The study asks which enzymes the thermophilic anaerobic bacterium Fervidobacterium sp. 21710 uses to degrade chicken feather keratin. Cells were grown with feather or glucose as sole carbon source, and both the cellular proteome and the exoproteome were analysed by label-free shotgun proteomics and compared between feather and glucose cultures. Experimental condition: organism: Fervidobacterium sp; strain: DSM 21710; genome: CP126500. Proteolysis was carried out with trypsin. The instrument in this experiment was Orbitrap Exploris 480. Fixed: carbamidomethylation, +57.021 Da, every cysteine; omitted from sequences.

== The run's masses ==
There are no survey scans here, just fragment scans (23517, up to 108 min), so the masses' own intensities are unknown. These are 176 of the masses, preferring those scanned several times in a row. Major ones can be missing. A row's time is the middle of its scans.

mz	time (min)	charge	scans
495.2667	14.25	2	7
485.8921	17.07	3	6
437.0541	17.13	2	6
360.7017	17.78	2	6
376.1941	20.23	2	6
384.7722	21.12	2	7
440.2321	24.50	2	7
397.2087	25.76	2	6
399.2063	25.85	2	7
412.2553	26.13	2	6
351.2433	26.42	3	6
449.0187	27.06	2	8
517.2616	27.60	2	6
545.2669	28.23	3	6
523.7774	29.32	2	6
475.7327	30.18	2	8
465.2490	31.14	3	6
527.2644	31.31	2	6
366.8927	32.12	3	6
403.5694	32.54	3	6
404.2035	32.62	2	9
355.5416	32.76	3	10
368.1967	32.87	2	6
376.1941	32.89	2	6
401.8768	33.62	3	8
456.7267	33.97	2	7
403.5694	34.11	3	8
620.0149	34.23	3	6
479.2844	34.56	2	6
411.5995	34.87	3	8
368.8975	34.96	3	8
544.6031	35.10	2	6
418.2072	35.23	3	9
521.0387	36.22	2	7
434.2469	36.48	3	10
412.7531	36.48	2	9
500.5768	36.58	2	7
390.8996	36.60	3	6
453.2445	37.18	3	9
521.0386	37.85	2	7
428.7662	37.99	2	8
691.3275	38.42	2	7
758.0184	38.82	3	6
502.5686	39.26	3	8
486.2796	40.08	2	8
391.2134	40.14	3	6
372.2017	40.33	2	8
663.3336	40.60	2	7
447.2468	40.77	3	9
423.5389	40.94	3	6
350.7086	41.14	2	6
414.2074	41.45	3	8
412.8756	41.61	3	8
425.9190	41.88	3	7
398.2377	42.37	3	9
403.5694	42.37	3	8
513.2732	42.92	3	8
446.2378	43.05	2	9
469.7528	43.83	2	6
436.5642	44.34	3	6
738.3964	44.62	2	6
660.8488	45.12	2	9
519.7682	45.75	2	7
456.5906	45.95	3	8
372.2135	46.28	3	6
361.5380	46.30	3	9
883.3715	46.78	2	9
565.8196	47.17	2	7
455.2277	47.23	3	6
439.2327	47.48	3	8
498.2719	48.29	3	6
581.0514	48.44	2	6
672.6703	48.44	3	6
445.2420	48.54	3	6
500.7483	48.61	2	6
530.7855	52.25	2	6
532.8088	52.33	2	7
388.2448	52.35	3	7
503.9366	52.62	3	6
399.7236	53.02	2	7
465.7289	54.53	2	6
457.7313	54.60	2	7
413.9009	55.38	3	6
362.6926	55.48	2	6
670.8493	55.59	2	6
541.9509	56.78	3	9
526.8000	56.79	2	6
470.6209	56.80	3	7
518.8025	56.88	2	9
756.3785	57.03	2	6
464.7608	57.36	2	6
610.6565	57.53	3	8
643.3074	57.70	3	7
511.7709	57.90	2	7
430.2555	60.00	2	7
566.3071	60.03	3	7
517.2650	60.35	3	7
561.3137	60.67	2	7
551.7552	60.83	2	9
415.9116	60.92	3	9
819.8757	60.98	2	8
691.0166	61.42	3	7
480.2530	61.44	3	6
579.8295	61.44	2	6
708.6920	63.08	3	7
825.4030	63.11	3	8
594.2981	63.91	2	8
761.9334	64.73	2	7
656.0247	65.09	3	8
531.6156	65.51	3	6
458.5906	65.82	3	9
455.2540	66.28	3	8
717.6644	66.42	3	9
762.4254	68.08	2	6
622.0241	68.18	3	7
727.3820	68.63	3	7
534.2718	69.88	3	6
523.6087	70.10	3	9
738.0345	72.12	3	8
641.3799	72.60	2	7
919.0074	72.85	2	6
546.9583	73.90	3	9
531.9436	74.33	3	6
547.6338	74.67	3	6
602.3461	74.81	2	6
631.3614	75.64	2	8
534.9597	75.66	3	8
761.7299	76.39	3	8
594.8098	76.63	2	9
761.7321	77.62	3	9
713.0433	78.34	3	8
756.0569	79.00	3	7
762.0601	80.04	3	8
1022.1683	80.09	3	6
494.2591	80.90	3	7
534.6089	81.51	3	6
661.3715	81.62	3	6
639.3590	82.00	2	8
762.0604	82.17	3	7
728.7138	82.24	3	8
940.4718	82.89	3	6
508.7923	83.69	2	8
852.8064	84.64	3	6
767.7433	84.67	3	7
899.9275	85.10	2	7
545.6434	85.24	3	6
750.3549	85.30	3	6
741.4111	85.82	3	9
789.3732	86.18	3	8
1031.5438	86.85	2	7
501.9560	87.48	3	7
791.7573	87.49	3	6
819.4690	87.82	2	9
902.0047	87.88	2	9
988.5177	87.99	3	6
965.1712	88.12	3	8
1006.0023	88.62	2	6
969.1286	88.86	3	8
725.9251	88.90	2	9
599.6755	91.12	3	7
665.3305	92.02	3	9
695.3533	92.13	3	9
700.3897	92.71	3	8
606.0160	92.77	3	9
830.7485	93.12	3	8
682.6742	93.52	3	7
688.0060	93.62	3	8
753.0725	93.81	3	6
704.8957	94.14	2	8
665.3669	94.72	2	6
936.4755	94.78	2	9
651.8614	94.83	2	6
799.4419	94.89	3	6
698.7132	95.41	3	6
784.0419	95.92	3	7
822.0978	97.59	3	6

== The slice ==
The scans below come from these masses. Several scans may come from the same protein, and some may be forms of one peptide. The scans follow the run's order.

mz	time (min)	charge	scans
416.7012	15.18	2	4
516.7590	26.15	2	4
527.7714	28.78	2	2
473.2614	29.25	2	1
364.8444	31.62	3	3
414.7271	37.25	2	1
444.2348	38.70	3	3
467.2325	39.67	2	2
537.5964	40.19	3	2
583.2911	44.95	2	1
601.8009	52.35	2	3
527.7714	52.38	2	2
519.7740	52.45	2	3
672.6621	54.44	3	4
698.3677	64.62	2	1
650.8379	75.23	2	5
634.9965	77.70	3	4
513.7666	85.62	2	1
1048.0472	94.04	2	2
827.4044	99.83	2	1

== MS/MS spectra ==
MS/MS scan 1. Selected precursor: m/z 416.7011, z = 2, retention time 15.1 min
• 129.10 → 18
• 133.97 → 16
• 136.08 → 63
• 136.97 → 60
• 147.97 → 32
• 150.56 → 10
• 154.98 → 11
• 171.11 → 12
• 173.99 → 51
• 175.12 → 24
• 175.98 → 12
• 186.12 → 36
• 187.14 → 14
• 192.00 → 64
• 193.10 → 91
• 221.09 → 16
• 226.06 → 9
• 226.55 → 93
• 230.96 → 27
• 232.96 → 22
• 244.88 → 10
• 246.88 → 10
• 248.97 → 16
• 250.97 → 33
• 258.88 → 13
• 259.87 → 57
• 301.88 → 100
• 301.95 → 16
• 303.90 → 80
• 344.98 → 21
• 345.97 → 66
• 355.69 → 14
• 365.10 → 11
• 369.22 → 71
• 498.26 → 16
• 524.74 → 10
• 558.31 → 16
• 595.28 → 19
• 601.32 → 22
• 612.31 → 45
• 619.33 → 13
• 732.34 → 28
Interpretation: GYNEPPR
ID confidence: 0.95
Could also be: -
From: Sugar ABC transporter substrate-binding protein (JM64_06120, A0A172T3P0, Fervidobacterium pennivorans)
Identified fragments: 136.08 -> imm. Y, 175.12 -> y1+, 193.10 -> a2+, 221.09 -> b2+, 369.22 -> y3+, 498.26 -> y4+, 595.28 -> y5-NH3+, 612.31 -> y5+

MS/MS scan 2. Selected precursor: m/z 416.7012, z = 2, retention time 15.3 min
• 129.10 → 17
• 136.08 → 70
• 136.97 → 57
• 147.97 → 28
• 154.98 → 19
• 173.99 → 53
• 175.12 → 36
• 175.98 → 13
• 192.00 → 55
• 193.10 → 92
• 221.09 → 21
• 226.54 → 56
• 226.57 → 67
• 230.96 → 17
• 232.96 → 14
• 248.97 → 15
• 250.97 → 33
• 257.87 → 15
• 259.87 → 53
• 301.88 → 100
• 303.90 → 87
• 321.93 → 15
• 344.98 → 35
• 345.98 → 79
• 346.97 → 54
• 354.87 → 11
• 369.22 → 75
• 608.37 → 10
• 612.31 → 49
The same precursor as scan 1 and at about the same time. Recurring here: scan 1's b2+, y1+, y3+ and y5+.
Interpretation: GYNEPPR
ID confidence: 0.70
Could also be: -
From: Sugar ABC transporter substrate-binding protein (JM64_06120, A0A172T3P0, Fervidobacterium pennivorans), if the peptide is right
Identified fragments: 136.08 -> imm. Y, 175.12 -> y1+, 193.10 -> a2+, 221.09 -> b2+, 369.22 -> y3+, 612.31 -> y5+

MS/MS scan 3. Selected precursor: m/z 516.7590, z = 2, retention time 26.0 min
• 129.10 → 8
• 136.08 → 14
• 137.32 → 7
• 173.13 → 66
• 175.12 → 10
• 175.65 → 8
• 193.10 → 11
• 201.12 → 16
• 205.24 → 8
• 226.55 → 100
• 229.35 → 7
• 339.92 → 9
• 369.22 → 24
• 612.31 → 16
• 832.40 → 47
Relative to scan 1, the neutral mass is about 200.12 Da heavier. Recurring here: scan 1's y1+, y3+ and y5+.
Interpretation: SLGYNEPPR
ID confidence: 0.98
Could also be: -
From: Sugar ABC transporter substrate-binding protein (JM64_06120, A0A172T3P0, Fervidobacterium pennivorans)
Identified fragments: 136.08 -> imm. Y, 173.13 -> a2+, 175.12 -> y1+, 201.12 -> b2+, 369.22 -> y3+, 612.31 -> y5+, 832.40 -> y7+

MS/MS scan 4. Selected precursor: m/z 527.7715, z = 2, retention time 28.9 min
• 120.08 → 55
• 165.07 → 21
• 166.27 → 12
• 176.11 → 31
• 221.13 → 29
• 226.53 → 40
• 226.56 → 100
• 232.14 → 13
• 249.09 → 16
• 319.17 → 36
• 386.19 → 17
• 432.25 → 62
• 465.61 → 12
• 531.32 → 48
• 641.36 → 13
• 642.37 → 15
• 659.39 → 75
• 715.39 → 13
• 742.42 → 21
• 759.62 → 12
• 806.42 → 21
Interpretation: FTM(ox)QVISGR
ID confidence: 0.99
Could also be: -
From: Sugar ABC transporter substrate-binding protein (JM64_06120, A0A172T3P0, Fervidobacterium pennivorans)
Identified fragments: 120.08 -> imm. F, 221.13 -> a2+, 232.14 -> y2+, 249.09 -> TM(ox) internal, 319.17 -> y3+, 432.25 -> y4+, 531.32 -> y5+, 641.36 -> y6-H2O+, 642.37 -> y6-NH3+, 659.39 -> y6+, 742.42 -> y7-CH4SO+, 806.42 -> y7+

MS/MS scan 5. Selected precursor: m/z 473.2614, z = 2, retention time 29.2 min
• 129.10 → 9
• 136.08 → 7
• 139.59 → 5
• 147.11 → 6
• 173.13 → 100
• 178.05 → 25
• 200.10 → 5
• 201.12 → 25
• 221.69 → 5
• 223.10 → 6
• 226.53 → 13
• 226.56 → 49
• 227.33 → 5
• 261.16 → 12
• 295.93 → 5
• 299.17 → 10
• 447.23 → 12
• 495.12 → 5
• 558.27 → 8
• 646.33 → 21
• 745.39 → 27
Interpretation: TVVAQWNK
ID confidence: 0.85
Could also be: -
From: Sugar ABC transporter substrate-binding protein (JM64_06120, A0A172T3P0, Fervidobacterium pennivorans)
Identified fragments: 129.10 -> y1-H2O+, 147.11 -> y1+, 173.13 -> a2+, 200.10 -> AQ internal, 201.12 -> b2+, 261.16 -> y2+, 299.17 -> VAQ internal, 447.23 -> y3+, 558.27 -> y4-NH3+, 646.33 -> y5+, 745.39 -> y6+

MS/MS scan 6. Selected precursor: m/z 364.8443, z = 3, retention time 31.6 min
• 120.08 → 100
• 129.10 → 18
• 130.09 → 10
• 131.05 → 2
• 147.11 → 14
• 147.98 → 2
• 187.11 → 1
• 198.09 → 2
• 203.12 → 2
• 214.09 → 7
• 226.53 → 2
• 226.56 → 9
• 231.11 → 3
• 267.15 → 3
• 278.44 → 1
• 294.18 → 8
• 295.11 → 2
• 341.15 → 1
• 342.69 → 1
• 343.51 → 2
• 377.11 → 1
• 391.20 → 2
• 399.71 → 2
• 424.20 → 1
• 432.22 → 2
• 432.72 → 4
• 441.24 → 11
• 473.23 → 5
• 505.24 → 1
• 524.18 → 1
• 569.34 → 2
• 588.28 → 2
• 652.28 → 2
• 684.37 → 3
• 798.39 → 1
Interpretation: FM(ox)NDKFFK
ID confidence: 0.99
Could also be: -
From: Sugar ABC transporter substrate-binding protein (JM64_06120, A0A172T3P0, Fervidobacterium pennivorans)
Identified fragments: 120.08 -> imm. F, 129.10 -> y1-H2O+, 130.09 -> y1-NH3+, 147.11 -> y1+, 231.11 -> b2-CH4SO+, 294.18 -> y2+, 295.11 -> b2+, 342.69 -> y5++, 343.51 -> p-CH4SO+++, 377.11 -> M(ox)ND internal, 391.20 -> y6-NH3++, 399.71 -> y6++, 473.23 -> y7++, 505.24 -> NDKF internal, 524.18 -> b4+, 569.34 -> y4+, 588.28 -> b5-CH4SO+, 652.28 -> b5+, 684.37 -> y5+

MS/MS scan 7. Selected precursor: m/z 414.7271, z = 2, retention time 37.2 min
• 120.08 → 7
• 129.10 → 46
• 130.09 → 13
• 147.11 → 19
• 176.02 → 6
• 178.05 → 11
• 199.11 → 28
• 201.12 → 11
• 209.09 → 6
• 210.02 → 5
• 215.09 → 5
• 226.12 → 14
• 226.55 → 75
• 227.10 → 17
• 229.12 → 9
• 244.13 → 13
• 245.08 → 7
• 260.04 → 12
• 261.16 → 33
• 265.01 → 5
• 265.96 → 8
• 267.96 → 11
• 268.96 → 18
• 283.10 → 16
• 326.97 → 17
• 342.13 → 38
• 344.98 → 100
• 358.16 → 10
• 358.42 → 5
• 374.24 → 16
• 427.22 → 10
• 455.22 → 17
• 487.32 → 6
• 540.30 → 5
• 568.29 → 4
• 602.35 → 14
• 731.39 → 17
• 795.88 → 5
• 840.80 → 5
Interpretation: PEDILNK
ID confidence: 0.99
Could also be: -
From: Sugar ABC transporter substrate-binding protein (JM64_06120, A0A172T3P0, Fervidobacterium pennivorans)
Identified fragments: 129.10 -> y1-H2O+, 130.09 -> y1-NH3+, 147.11 -> y1+, 199.11 -> a2+, 209.09 -> b2-H2O+, 227.10 -> b2+, 244.13 -> y2-NH3+, 261.16 -> y2+, 342.13 -> b3+, 358.16 -> EDI internal, 374.24 -> y3+, 427.22 -> a4+, 455.22 -> b4+, 487.32 -> y4+, 568.29 -> b5+, 602.35 -> y5+, 731.39 -> y6+

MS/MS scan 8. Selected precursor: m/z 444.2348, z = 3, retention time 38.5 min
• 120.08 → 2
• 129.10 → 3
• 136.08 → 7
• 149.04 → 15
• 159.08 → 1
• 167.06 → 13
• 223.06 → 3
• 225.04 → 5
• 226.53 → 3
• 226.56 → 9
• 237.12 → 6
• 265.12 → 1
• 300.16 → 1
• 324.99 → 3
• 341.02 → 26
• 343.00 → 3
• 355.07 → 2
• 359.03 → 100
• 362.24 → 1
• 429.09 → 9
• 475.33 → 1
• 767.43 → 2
Interpretation: TYGEIYELSKK
ID confidence: 0.90
Could also be: -
From: Sugar ABC transporter substrate-binding protein (JM64_06120, A0A172T3P0, Fervidobacterium pennivorans)
Identified fragments: 129.10 -> y1-H2O+, 136.08 -> imm. Y, 237.12 -> a2+, 265.12 -> b2+, 362.24 -> y3+, 475.33 -> y4+, 767.43 -> y6+

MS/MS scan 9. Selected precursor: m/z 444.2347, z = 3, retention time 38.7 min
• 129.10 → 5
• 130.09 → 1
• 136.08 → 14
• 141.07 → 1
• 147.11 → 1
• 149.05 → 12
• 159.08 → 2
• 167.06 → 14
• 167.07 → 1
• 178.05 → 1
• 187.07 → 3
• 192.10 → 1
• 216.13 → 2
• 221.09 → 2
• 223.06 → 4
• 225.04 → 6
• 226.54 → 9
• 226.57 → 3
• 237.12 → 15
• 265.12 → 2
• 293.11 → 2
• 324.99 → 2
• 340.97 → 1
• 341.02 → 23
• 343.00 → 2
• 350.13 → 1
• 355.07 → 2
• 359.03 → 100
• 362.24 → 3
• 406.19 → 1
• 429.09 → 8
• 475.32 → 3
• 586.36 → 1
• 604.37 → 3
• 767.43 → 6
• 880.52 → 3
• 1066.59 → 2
Same precursor as scan 8 and at about the same time. The peaks in common include scan 8's b2+, y3+, y4+ and y6+.
Interpretation: TYGEIYELSKK
ID confidence: 0.99
Could also be: -
From: Sugar ABC transporter substrate-binding protein (JM64_06120, A0A172T3P0, Fervidobacterium pennivorans)
Identified fragments: 129.10 -> y1-H2O+, 130.09 -> y1-NH3+, 136.08 -> imm. Y, 147.11 -> y1+, 237.12 -> a2+, 265.12 -> b2+, 350.13 -> YGE internal, 362.24 -> y3+, 475.32 -> y4+, 586.36 -> y5-H2O+, 604.37 -> y5+, 767.43 -> y6+, 880.52 -> y7+, 1066.59 -> y9+

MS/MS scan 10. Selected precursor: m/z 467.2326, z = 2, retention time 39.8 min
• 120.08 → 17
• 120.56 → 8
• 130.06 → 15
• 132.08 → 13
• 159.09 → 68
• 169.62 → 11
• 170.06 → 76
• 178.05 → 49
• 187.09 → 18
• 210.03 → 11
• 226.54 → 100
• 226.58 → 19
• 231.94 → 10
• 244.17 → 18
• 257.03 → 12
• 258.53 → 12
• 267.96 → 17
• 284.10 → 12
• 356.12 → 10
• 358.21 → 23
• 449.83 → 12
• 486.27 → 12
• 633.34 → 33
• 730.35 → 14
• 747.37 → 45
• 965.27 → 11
Interpretation: WNFQGGPK
ID confidence: 0.99
Could also be: -
From: Large ribosomal subunit protein uL3 (rplC, A0A832MVQ5, Fervidobacterium pennivorans)
Identified fragments: 120.08 -> imm. F, 159.09 -> imm. W, 244.17 -> y2+, 284.10 -> b2-NH3+, 358.21 -> y4+, 486.27 -> y5+, 633.34 -> y6+, 730.35 -> y7-NH3+, 747.37 -> y7+

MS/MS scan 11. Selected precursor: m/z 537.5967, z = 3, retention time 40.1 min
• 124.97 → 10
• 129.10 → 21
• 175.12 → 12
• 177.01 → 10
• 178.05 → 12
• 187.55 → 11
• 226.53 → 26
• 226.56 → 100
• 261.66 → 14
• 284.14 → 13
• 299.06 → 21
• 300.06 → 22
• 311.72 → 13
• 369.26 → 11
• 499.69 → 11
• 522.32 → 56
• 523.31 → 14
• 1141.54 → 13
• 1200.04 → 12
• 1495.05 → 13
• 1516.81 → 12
Interpretation: VSPWM(ox)EGGQTPLHR
ID confidence: 0.60
Could also be: -
From: Large ribosomal subunit protein uL15 (rplO, A0A7V4KBR6, Fervidobacterium pennivorans), if the peptide is right
Identified fragments: 175.12 -> y1+, 261.66 -> y4++, 522.32 -> y4+, 1141.54 -> y10+

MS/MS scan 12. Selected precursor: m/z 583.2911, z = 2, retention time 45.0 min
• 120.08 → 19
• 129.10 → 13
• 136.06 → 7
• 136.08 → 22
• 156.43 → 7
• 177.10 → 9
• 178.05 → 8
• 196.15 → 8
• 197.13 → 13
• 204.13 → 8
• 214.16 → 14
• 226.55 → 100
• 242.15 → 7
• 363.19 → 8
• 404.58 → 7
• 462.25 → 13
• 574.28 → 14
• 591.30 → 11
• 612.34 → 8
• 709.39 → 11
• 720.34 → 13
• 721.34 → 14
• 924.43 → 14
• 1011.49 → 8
Interpretation: QLGFEEVSEK
ID confidence: 0.99
Could also be: -
From: Large ribosomal subunit protein uL3 (rplC, A0A832MVQ5, Fervidobacterium pennivorans)
Identified fragments: 120.08 -> imm. F, 129.10 -> y1-H2O+, 214.16 -> a2+, 242.15 -> b2+, 363.19 -> y3+, 462.25 -> y4+, 574.28 -> p-H2O++, 591.30 -> y5+, 720.34 -> y6+, 924.43 -> y8+

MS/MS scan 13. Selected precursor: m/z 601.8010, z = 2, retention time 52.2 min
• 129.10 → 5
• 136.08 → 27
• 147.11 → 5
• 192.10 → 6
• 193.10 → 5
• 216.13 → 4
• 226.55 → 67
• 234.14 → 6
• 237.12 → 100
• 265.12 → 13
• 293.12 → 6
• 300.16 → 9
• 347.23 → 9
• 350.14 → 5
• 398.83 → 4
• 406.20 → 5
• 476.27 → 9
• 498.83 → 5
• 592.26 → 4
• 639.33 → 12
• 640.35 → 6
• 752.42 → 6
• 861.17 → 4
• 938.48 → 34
Against scan 9, this peptide measures about 128.09 Da lighter. Shared peaks include that scan's b2+ and y1+. Shifted by that mass: that scan's y3+ to 234.14 (y2+ here), y4+ to 347.23 (y3+ here), y5+ to 476.27 (y4+ here), y6+ to 639.33 (y5+ here), y7+ to 752.42 (y6+ here).
Interpretation: TYGEIYELSK
ID confidence: 0.99
Could also be: -
From: Sugar ABC transporter substrate-binding protein (JM64_06120, A0A172T3P0, Fervidobacterium pennivorans)
Identified fragments: 129.10 -> y1-H2O+, 136.08 -> imm. Y, 147.11 -> y1+, 216.13 -> y2-H2O+, 234.14 -> y2+, 237.12 -> a2+, 265.12 -> b2+, 300.16 -> GEI internal, 347.23 -> y3+, 350.14 -> YGE internal, 406.20 -> EIY internal, 476.27 -> y4+, 639.33 -> y5+, 752.42 -> y6+, 938.48 -> y8+

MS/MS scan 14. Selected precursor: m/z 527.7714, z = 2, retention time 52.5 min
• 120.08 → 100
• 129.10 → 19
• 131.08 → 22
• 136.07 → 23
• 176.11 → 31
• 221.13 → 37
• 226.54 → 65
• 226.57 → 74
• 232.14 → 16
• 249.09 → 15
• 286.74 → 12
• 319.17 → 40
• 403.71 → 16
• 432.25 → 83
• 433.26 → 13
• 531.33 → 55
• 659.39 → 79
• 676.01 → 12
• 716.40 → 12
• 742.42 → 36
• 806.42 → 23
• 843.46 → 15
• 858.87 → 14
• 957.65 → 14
The same precursor as scan 4, but 24 min later. Recurring here: that scan's y2+, y3+, y4+, y5+, y6+ and y7+.
Interpretation: FTM(ox)QVISGR
ID confidence: 0.99
Could also be: -
From: Sugar ABC transporter substrate-binding protein (JM64_06120, A0A172T3P0, Fervidobacterium pennivorans)
Identified fragments: 120.08 -> imm. F, 221.13 -> a2+, 232.14 -> y2+, 249.09 -> TM(ox) internal, 319.17 -> y3+, 403.71 -> y7++, 432.25 -> y4+, 531.33 -> y5+, 659.39 -> y6+, 742.42 -> y7-CH4SO+, 806.42 -> y7+

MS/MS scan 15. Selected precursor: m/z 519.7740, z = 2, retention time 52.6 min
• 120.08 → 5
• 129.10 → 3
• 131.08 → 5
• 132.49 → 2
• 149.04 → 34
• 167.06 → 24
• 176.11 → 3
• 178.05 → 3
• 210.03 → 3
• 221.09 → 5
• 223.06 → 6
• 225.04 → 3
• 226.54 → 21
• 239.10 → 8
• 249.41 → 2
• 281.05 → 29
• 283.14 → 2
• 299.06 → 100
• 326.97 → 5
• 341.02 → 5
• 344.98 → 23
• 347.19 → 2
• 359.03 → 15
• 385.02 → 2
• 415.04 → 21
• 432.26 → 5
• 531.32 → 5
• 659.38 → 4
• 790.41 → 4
Compared with scan 14, the neutral mass is about 15.99 Da lighter. The peaks in common include that scan's y4+, y5+ and y6+. Shifted by that mass: that scan's y7+ to 790.41.
Interpretation: FTMQVISGR
ID confidence: 0.90
Could also be: -
From: Sugar ABC transporter substrate-binding protein (JM64_06120, A0A172T3P0, Fervidobacterium pennivorans)
Identified fragments: 120.08 -> imm. F, 432.26 -> y4+, 531.32 -> y5+, 659.38 -> y6+, 790.41 -> y7+

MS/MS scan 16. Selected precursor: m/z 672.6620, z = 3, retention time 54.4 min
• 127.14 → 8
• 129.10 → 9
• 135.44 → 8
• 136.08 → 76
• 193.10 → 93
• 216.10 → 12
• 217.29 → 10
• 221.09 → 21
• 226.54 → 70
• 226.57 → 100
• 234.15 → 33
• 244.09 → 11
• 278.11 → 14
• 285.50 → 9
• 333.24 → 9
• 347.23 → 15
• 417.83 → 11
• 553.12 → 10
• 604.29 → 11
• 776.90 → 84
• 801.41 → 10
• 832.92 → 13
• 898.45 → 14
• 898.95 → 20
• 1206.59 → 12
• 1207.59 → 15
Interpretation: GYNEPPRTYGEIYELSK
ID confidence: 0.90
Could also be: -
From: Sugar ABC transporter substrate-binding protein (JM64_06120, A0A172T3P0, Fervidobacterium pennivorans)
Identified fragments: 129.10 -> y1-H2O+, 136.08 -> imm. Y, 193.10 -> a2+, 216.10 -> NE-CO internal, 221.09 -> b2+, 234.15 -> y2+, 244.09 -> NE internal, 278.11 -> YN internal, 347.23 -> y3+, 776.90 -> y13++, 832.92 -> y14-NH3++, 898.45 -> y15++, 898.95 -> y15++ isotope

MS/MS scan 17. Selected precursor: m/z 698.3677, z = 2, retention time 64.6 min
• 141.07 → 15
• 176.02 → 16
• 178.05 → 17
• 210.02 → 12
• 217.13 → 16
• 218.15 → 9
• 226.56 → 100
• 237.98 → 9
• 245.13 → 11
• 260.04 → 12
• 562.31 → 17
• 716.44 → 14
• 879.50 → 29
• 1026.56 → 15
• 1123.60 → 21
Interpretation: GTNPFYNGTILAK
ID confidence: 0.90
Could also be: -
From: Sugar ABC transporter substrate-binding protein (JM64_06120, A0A172T3P0, Fervidobacterium pennivorans)
Identified fragments: 141.07 -> b2-H2O+, 218.15 -> y2+, 562.31 -> y10++, 716.44 -> y7+, 879.50 -> y8+, 1026.56 -> y9+, 1123.60 -> y10+

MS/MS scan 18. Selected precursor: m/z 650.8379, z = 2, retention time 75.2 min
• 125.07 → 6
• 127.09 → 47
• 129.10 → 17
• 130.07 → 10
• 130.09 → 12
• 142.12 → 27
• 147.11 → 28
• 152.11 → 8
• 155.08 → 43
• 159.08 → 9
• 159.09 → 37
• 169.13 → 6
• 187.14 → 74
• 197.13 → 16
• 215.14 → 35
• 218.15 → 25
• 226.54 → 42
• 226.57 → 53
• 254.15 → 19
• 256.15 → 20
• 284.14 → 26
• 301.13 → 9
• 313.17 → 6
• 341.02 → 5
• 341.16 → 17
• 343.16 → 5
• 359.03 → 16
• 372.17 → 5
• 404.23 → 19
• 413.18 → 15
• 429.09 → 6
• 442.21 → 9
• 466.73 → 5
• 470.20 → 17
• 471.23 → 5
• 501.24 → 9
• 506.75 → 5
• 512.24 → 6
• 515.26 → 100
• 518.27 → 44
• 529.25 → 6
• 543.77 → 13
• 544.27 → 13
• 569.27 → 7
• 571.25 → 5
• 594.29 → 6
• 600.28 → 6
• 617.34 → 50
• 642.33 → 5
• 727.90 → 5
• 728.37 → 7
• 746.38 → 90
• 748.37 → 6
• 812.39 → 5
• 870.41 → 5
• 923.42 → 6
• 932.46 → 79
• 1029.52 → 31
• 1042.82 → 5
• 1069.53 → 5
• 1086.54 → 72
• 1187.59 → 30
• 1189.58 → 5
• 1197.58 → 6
Interpretation: ITGPWEVNWAK
ID confidence: 0.99
Could also be: -
From: Sugar ABC transporter substrate-binding protein (JM64_06120, A0A172T3P0, Fervidobacterium pennivorans)
Identified fragments: 127.09 -> GP-CO internal, 129.10 -> y1-H2O+, 130.09 -> y1-NH3+, 147.11 -> y1+, 155.08 -> GP internal, 159.08 -> TG internal, 159.09 -> imm. W, 187.14 -> a2+, 197.13 -> b2-H2O+, 215.14 -> b2+, 218.15 -> y2+, 254.15 -> b3-H2O+, 256.15 -> PW-CO internal, 284.14 -> PW internal, 301.13 -> NW internal, 341.16 -> GPW internal, 343.16 -> EVN internal, 372.17 -> NWA internal, 404.23 -> y3+, 413.18 -> PWE internal, 442.21 -> TGPW internal, 466.73 -> y7++, 470.20 -> GPWE internal, 501.24 -> y4-NH3+, 506.75 -> y8-NH3++, 515.26 -> y8++, 518.27 -> y4+, 543.77 -> y9++, 544.27 -> y9++ isotope, 594.29 -> y10++, 617.34 -> y5+, 642.33 -> p-NH3++, 728.37 -> y6-H2O+, 746.38 -> y6+, 932.46 -> y7+, 1029.52 -> y8+, 1086.54 -> y9+, 1187.59 -> y10+

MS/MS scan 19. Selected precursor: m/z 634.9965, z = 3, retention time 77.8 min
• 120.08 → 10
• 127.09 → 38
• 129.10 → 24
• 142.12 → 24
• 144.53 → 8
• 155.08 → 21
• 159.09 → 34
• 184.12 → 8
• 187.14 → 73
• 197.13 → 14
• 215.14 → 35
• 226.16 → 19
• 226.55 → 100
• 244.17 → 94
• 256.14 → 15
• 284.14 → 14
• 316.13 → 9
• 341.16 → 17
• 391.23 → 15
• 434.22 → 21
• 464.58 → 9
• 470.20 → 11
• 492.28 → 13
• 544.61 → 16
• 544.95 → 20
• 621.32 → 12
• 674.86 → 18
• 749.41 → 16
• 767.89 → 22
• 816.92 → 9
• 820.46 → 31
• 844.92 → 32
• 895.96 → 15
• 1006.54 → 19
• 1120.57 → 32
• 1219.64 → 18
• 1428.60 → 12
Relative to scan 18, this peptide measures about 602.31 Da heavier. Recurring here: that scan's b2+. Moved by the same mass: that scan's y1+ to 749.41 (y6+ here), y2+ to 820.46 (y7+ here), y3+ to 1006.54 (y8+ here), y4+ to 1120.57 (y9+ here), y5+ to 1219.64 (y10+ here).
Interpretation: ITGPWEVNWAKETFPK
ID confidence: 0.99
Could also be: -
From: Sugar ABC transporter substrate-binding protein (JM64_06120, A0A172T3P0, Fervidobacterium pennivorans)
Identified fragments: 120.08 -> imm. F, 127.09 -> GP-CO internal, 129.10 -> y1-H2O+, 155.08 -> GP internal, 159.09 -> imm. W, 187.14 -> a2+, 197.13 -> b2-H2O+, 215.14 -> b2+, 226.16 -> y2-H2O+, 244.17 -> y2+, 256.14 -> PW-CO internal, 284.14 -> PW internal, 316.13 -> WE internal, 341.16 -> GPW internal, 391.23 -> y3+, 492.28 -> y4+, 544.61 -> y13+++, 544.95 -> y13+++ isotope, 621.32 -> y5+, 674.86 -> y11++, 749.41 -> y6+, 767.89 -> y12++, 820.46 -> y7+, 844.92 -> y14++, 1006.54 -> y8+, 1120.57 -> y9+, 1219.64 -> y10+

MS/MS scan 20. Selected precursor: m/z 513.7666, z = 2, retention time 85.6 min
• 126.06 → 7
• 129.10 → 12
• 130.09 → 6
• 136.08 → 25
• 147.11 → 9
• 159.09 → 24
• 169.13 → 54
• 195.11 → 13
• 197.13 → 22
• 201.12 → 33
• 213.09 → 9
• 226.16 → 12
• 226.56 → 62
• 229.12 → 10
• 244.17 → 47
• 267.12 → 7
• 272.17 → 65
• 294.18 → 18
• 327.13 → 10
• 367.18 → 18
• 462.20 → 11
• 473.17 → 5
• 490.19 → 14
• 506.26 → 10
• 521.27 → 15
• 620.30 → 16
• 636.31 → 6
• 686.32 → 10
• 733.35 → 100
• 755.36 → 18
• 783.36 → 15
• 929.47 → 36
Interpretation: PPVPDNYPK
ID confidence: 0.99
Could also be: -
From: Sugar ABC transporter substrate-binding protein (JM64_06120, A0A172T3P0, Fervidobacterium pennivorans)
Identified fragments: 129.10 -> y1-H2O+, 130.09 -> y1-NH3+, 136.08 -> imm. Y, 147.11 -> y1+, 169.13 -> PV-CO internal, 195.11 -> b2+, 197.13 -> PV internal, 213.09 -> PD internal, 226.16 -> y2-H2O+, 244.17 -> y2+, 294.18 -> b3+, 327.13 -> PDN internal, 367.18 -> y6++, 490.19 -> PDNY internal, 506.26 -> b5+, 521.27 -> y4+, 620.30 -> b6+, 636.31 -> y5+, 733.35 -> y6+, 783.36 -> b7+, 929.47 -> y8+

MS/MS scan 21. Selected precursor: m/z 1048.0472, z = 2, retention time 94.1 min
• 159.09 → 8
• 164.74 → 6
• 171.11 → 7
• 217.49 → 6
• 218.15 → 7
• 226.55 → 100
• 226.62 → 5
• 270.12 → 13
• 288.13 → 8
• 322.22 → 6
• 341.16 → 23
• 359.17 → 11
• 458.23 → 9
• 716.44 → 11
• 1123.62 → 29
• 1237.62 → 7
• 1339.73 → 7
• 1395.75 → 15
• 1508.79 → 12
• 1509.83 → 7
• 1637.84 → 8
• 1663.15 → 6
Against scan 17, the neutral mass is about 699.36 Da heavier. Shared peaks include that scan's y2+, y7+ and y10+.
Interpretation: WTAVELGTNPFYNGTILAK
ID confidence: 0.90
Could also be: -
From: Sugar ABC transporter substrate-binding protein (JM64_06120, A0A172T3P0, Fervidobacterium pennivorans)
Identified fragments: 159.09 -> imm. W, 171.11 -> AV internal, 218.15 -> y2+, 270.12 -> b2-H2O+, 288.13 -> b2+, 341.16 -> b3-H2O+, 359.17 -> b3+, 458.23 -> b4+, 716.44 -> y7+, 1123.62 -> y10+, 1395.75 -> y13+, 1508.79 -> y14+, 1637.84 -> y15+

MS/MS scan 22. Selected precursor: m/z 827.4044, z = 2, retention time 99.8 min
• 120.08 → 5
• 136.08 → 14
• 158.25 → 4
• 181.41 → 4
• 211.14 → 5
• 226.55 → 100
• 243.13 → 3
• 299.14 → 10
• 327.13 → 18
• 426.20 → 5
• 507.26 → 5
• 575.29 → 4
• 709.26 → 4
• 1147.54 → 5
Interpretation: YYVFPIYSNPMIF
ID confidence: 0.85
Could also be: -
From: Sugar ABC transporter substrate-binding protein (JM64_06120, A0A172T3P0, Fervidobacterium pennivorans)
Identified fragments: 120.08 -> imm. F, 136.08 -> imm. Y, 299.14 -> a2+, 327.13 -> b2+, 426.20 -> b3+, 507.26 -> y4+, 1147.54 -> b9+

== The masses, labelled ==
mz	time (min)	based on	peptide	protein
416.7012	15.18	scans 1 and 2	GYNEPPR	Sugar ABC transporter substrate-binding protein (A0A172T3P0)
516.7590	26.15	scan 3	SLGYNEPPR	Sugar ABC transporter substrate-binding protein (A0A172T3P0)
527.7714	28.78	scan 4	FTM(ox)QVISGR	Sugar ABC transporter substrate-binding protein (A0A172T3P0)
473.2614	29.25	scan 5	TVVAQWNK	Sugar ABC transporter substrate-binding protein (A0A172T3P0)
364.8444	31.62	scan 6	FM(ox)NDKFFK	Sugar ABC transporter substrate-binding protein (A0A172T3P0)
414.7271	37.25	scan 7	PEDILNK	Sugar ABC transporter substrate-binding protein (A0A172T3P0)
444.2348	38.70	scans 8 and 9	TYGEIYELSKK	Sugar ABC transporter substrate-binding protein (A0A172T3P0)
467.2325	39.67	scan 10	WNFQGGPK	rplC
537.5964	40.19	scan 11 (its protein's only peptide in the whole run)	VSPWM(ox)EGGQTPLHR (uncertain)	rplO, if the peptide is right (rests on one peptide)
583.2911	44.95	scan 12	QLGFEEVSEK	rplC
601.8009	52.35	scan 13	TYGEIYELSK	Sugar ABC transporter substrate-binding protein (A0A172T3P0)
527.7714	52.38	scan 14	FTM(ox)QVISGR	Sugar ABC transporter substrate-binding protein (A0A172T3P0)
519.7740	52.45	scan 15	FTMQVISGR	Sugar ABC transporter substrate-binding protein (A0A172T3P0)
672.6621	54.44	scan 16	GYNEPPRTYGEIYELSK	Sugar ABC transporter substrate-binding protein (A0A172T3P0)
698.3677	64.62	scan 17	GTNPFYNGTILAK	Sugar ABC transporter substrate-binding protein (A0A172T3P0)
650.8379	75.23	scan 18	ITGPWEVNWAK	Sugar ABC transporter substrate-binding protein (A0A172T3P0)
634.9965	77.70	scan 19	ITGPWEVNWAKETFPK	Sugar ABC transporter substrate-binding protein (A0A172T3P0)
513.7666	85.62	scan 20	PPVPDNYPK	Sugar ABC transporter substrate-binding protein (A0A172T3P0)
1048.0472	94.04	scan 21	WTAVELGTNPFYNGTILAK	Sugar ABC transporter substrate-binding protein (A0A172T3P0)
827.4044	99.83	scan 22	YYVFPIYSNPMIF	Sugar ABC transporter substrate-binding protein (A0A172T3P0)

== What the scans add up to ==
- Scans 1, 3, 4, 5, 6, 7, 8, 9, 13, 14, 15, 16, 17, 18, 19, 20, 21 and 22: 15 peptides of Sugar ABC transporter substrate-binding protein (JM64_06120, A0A172T3P0, Fervidobacterium pennivorans). These scans cover residues 38-45, 129-141, 150-169, 177-185, 237-271, 281-289, 353-360 and 400-406 of its 416 residues. Scan 2 may belong here too.
- Scans 10 and 12: 2 peptides of Large ribosomal subunit protein uL3 (rplC, A0A832MVQ5, Fervidobacterium pennivorans). These scans cover residues 48-57 and 124-131 of its 209 residues.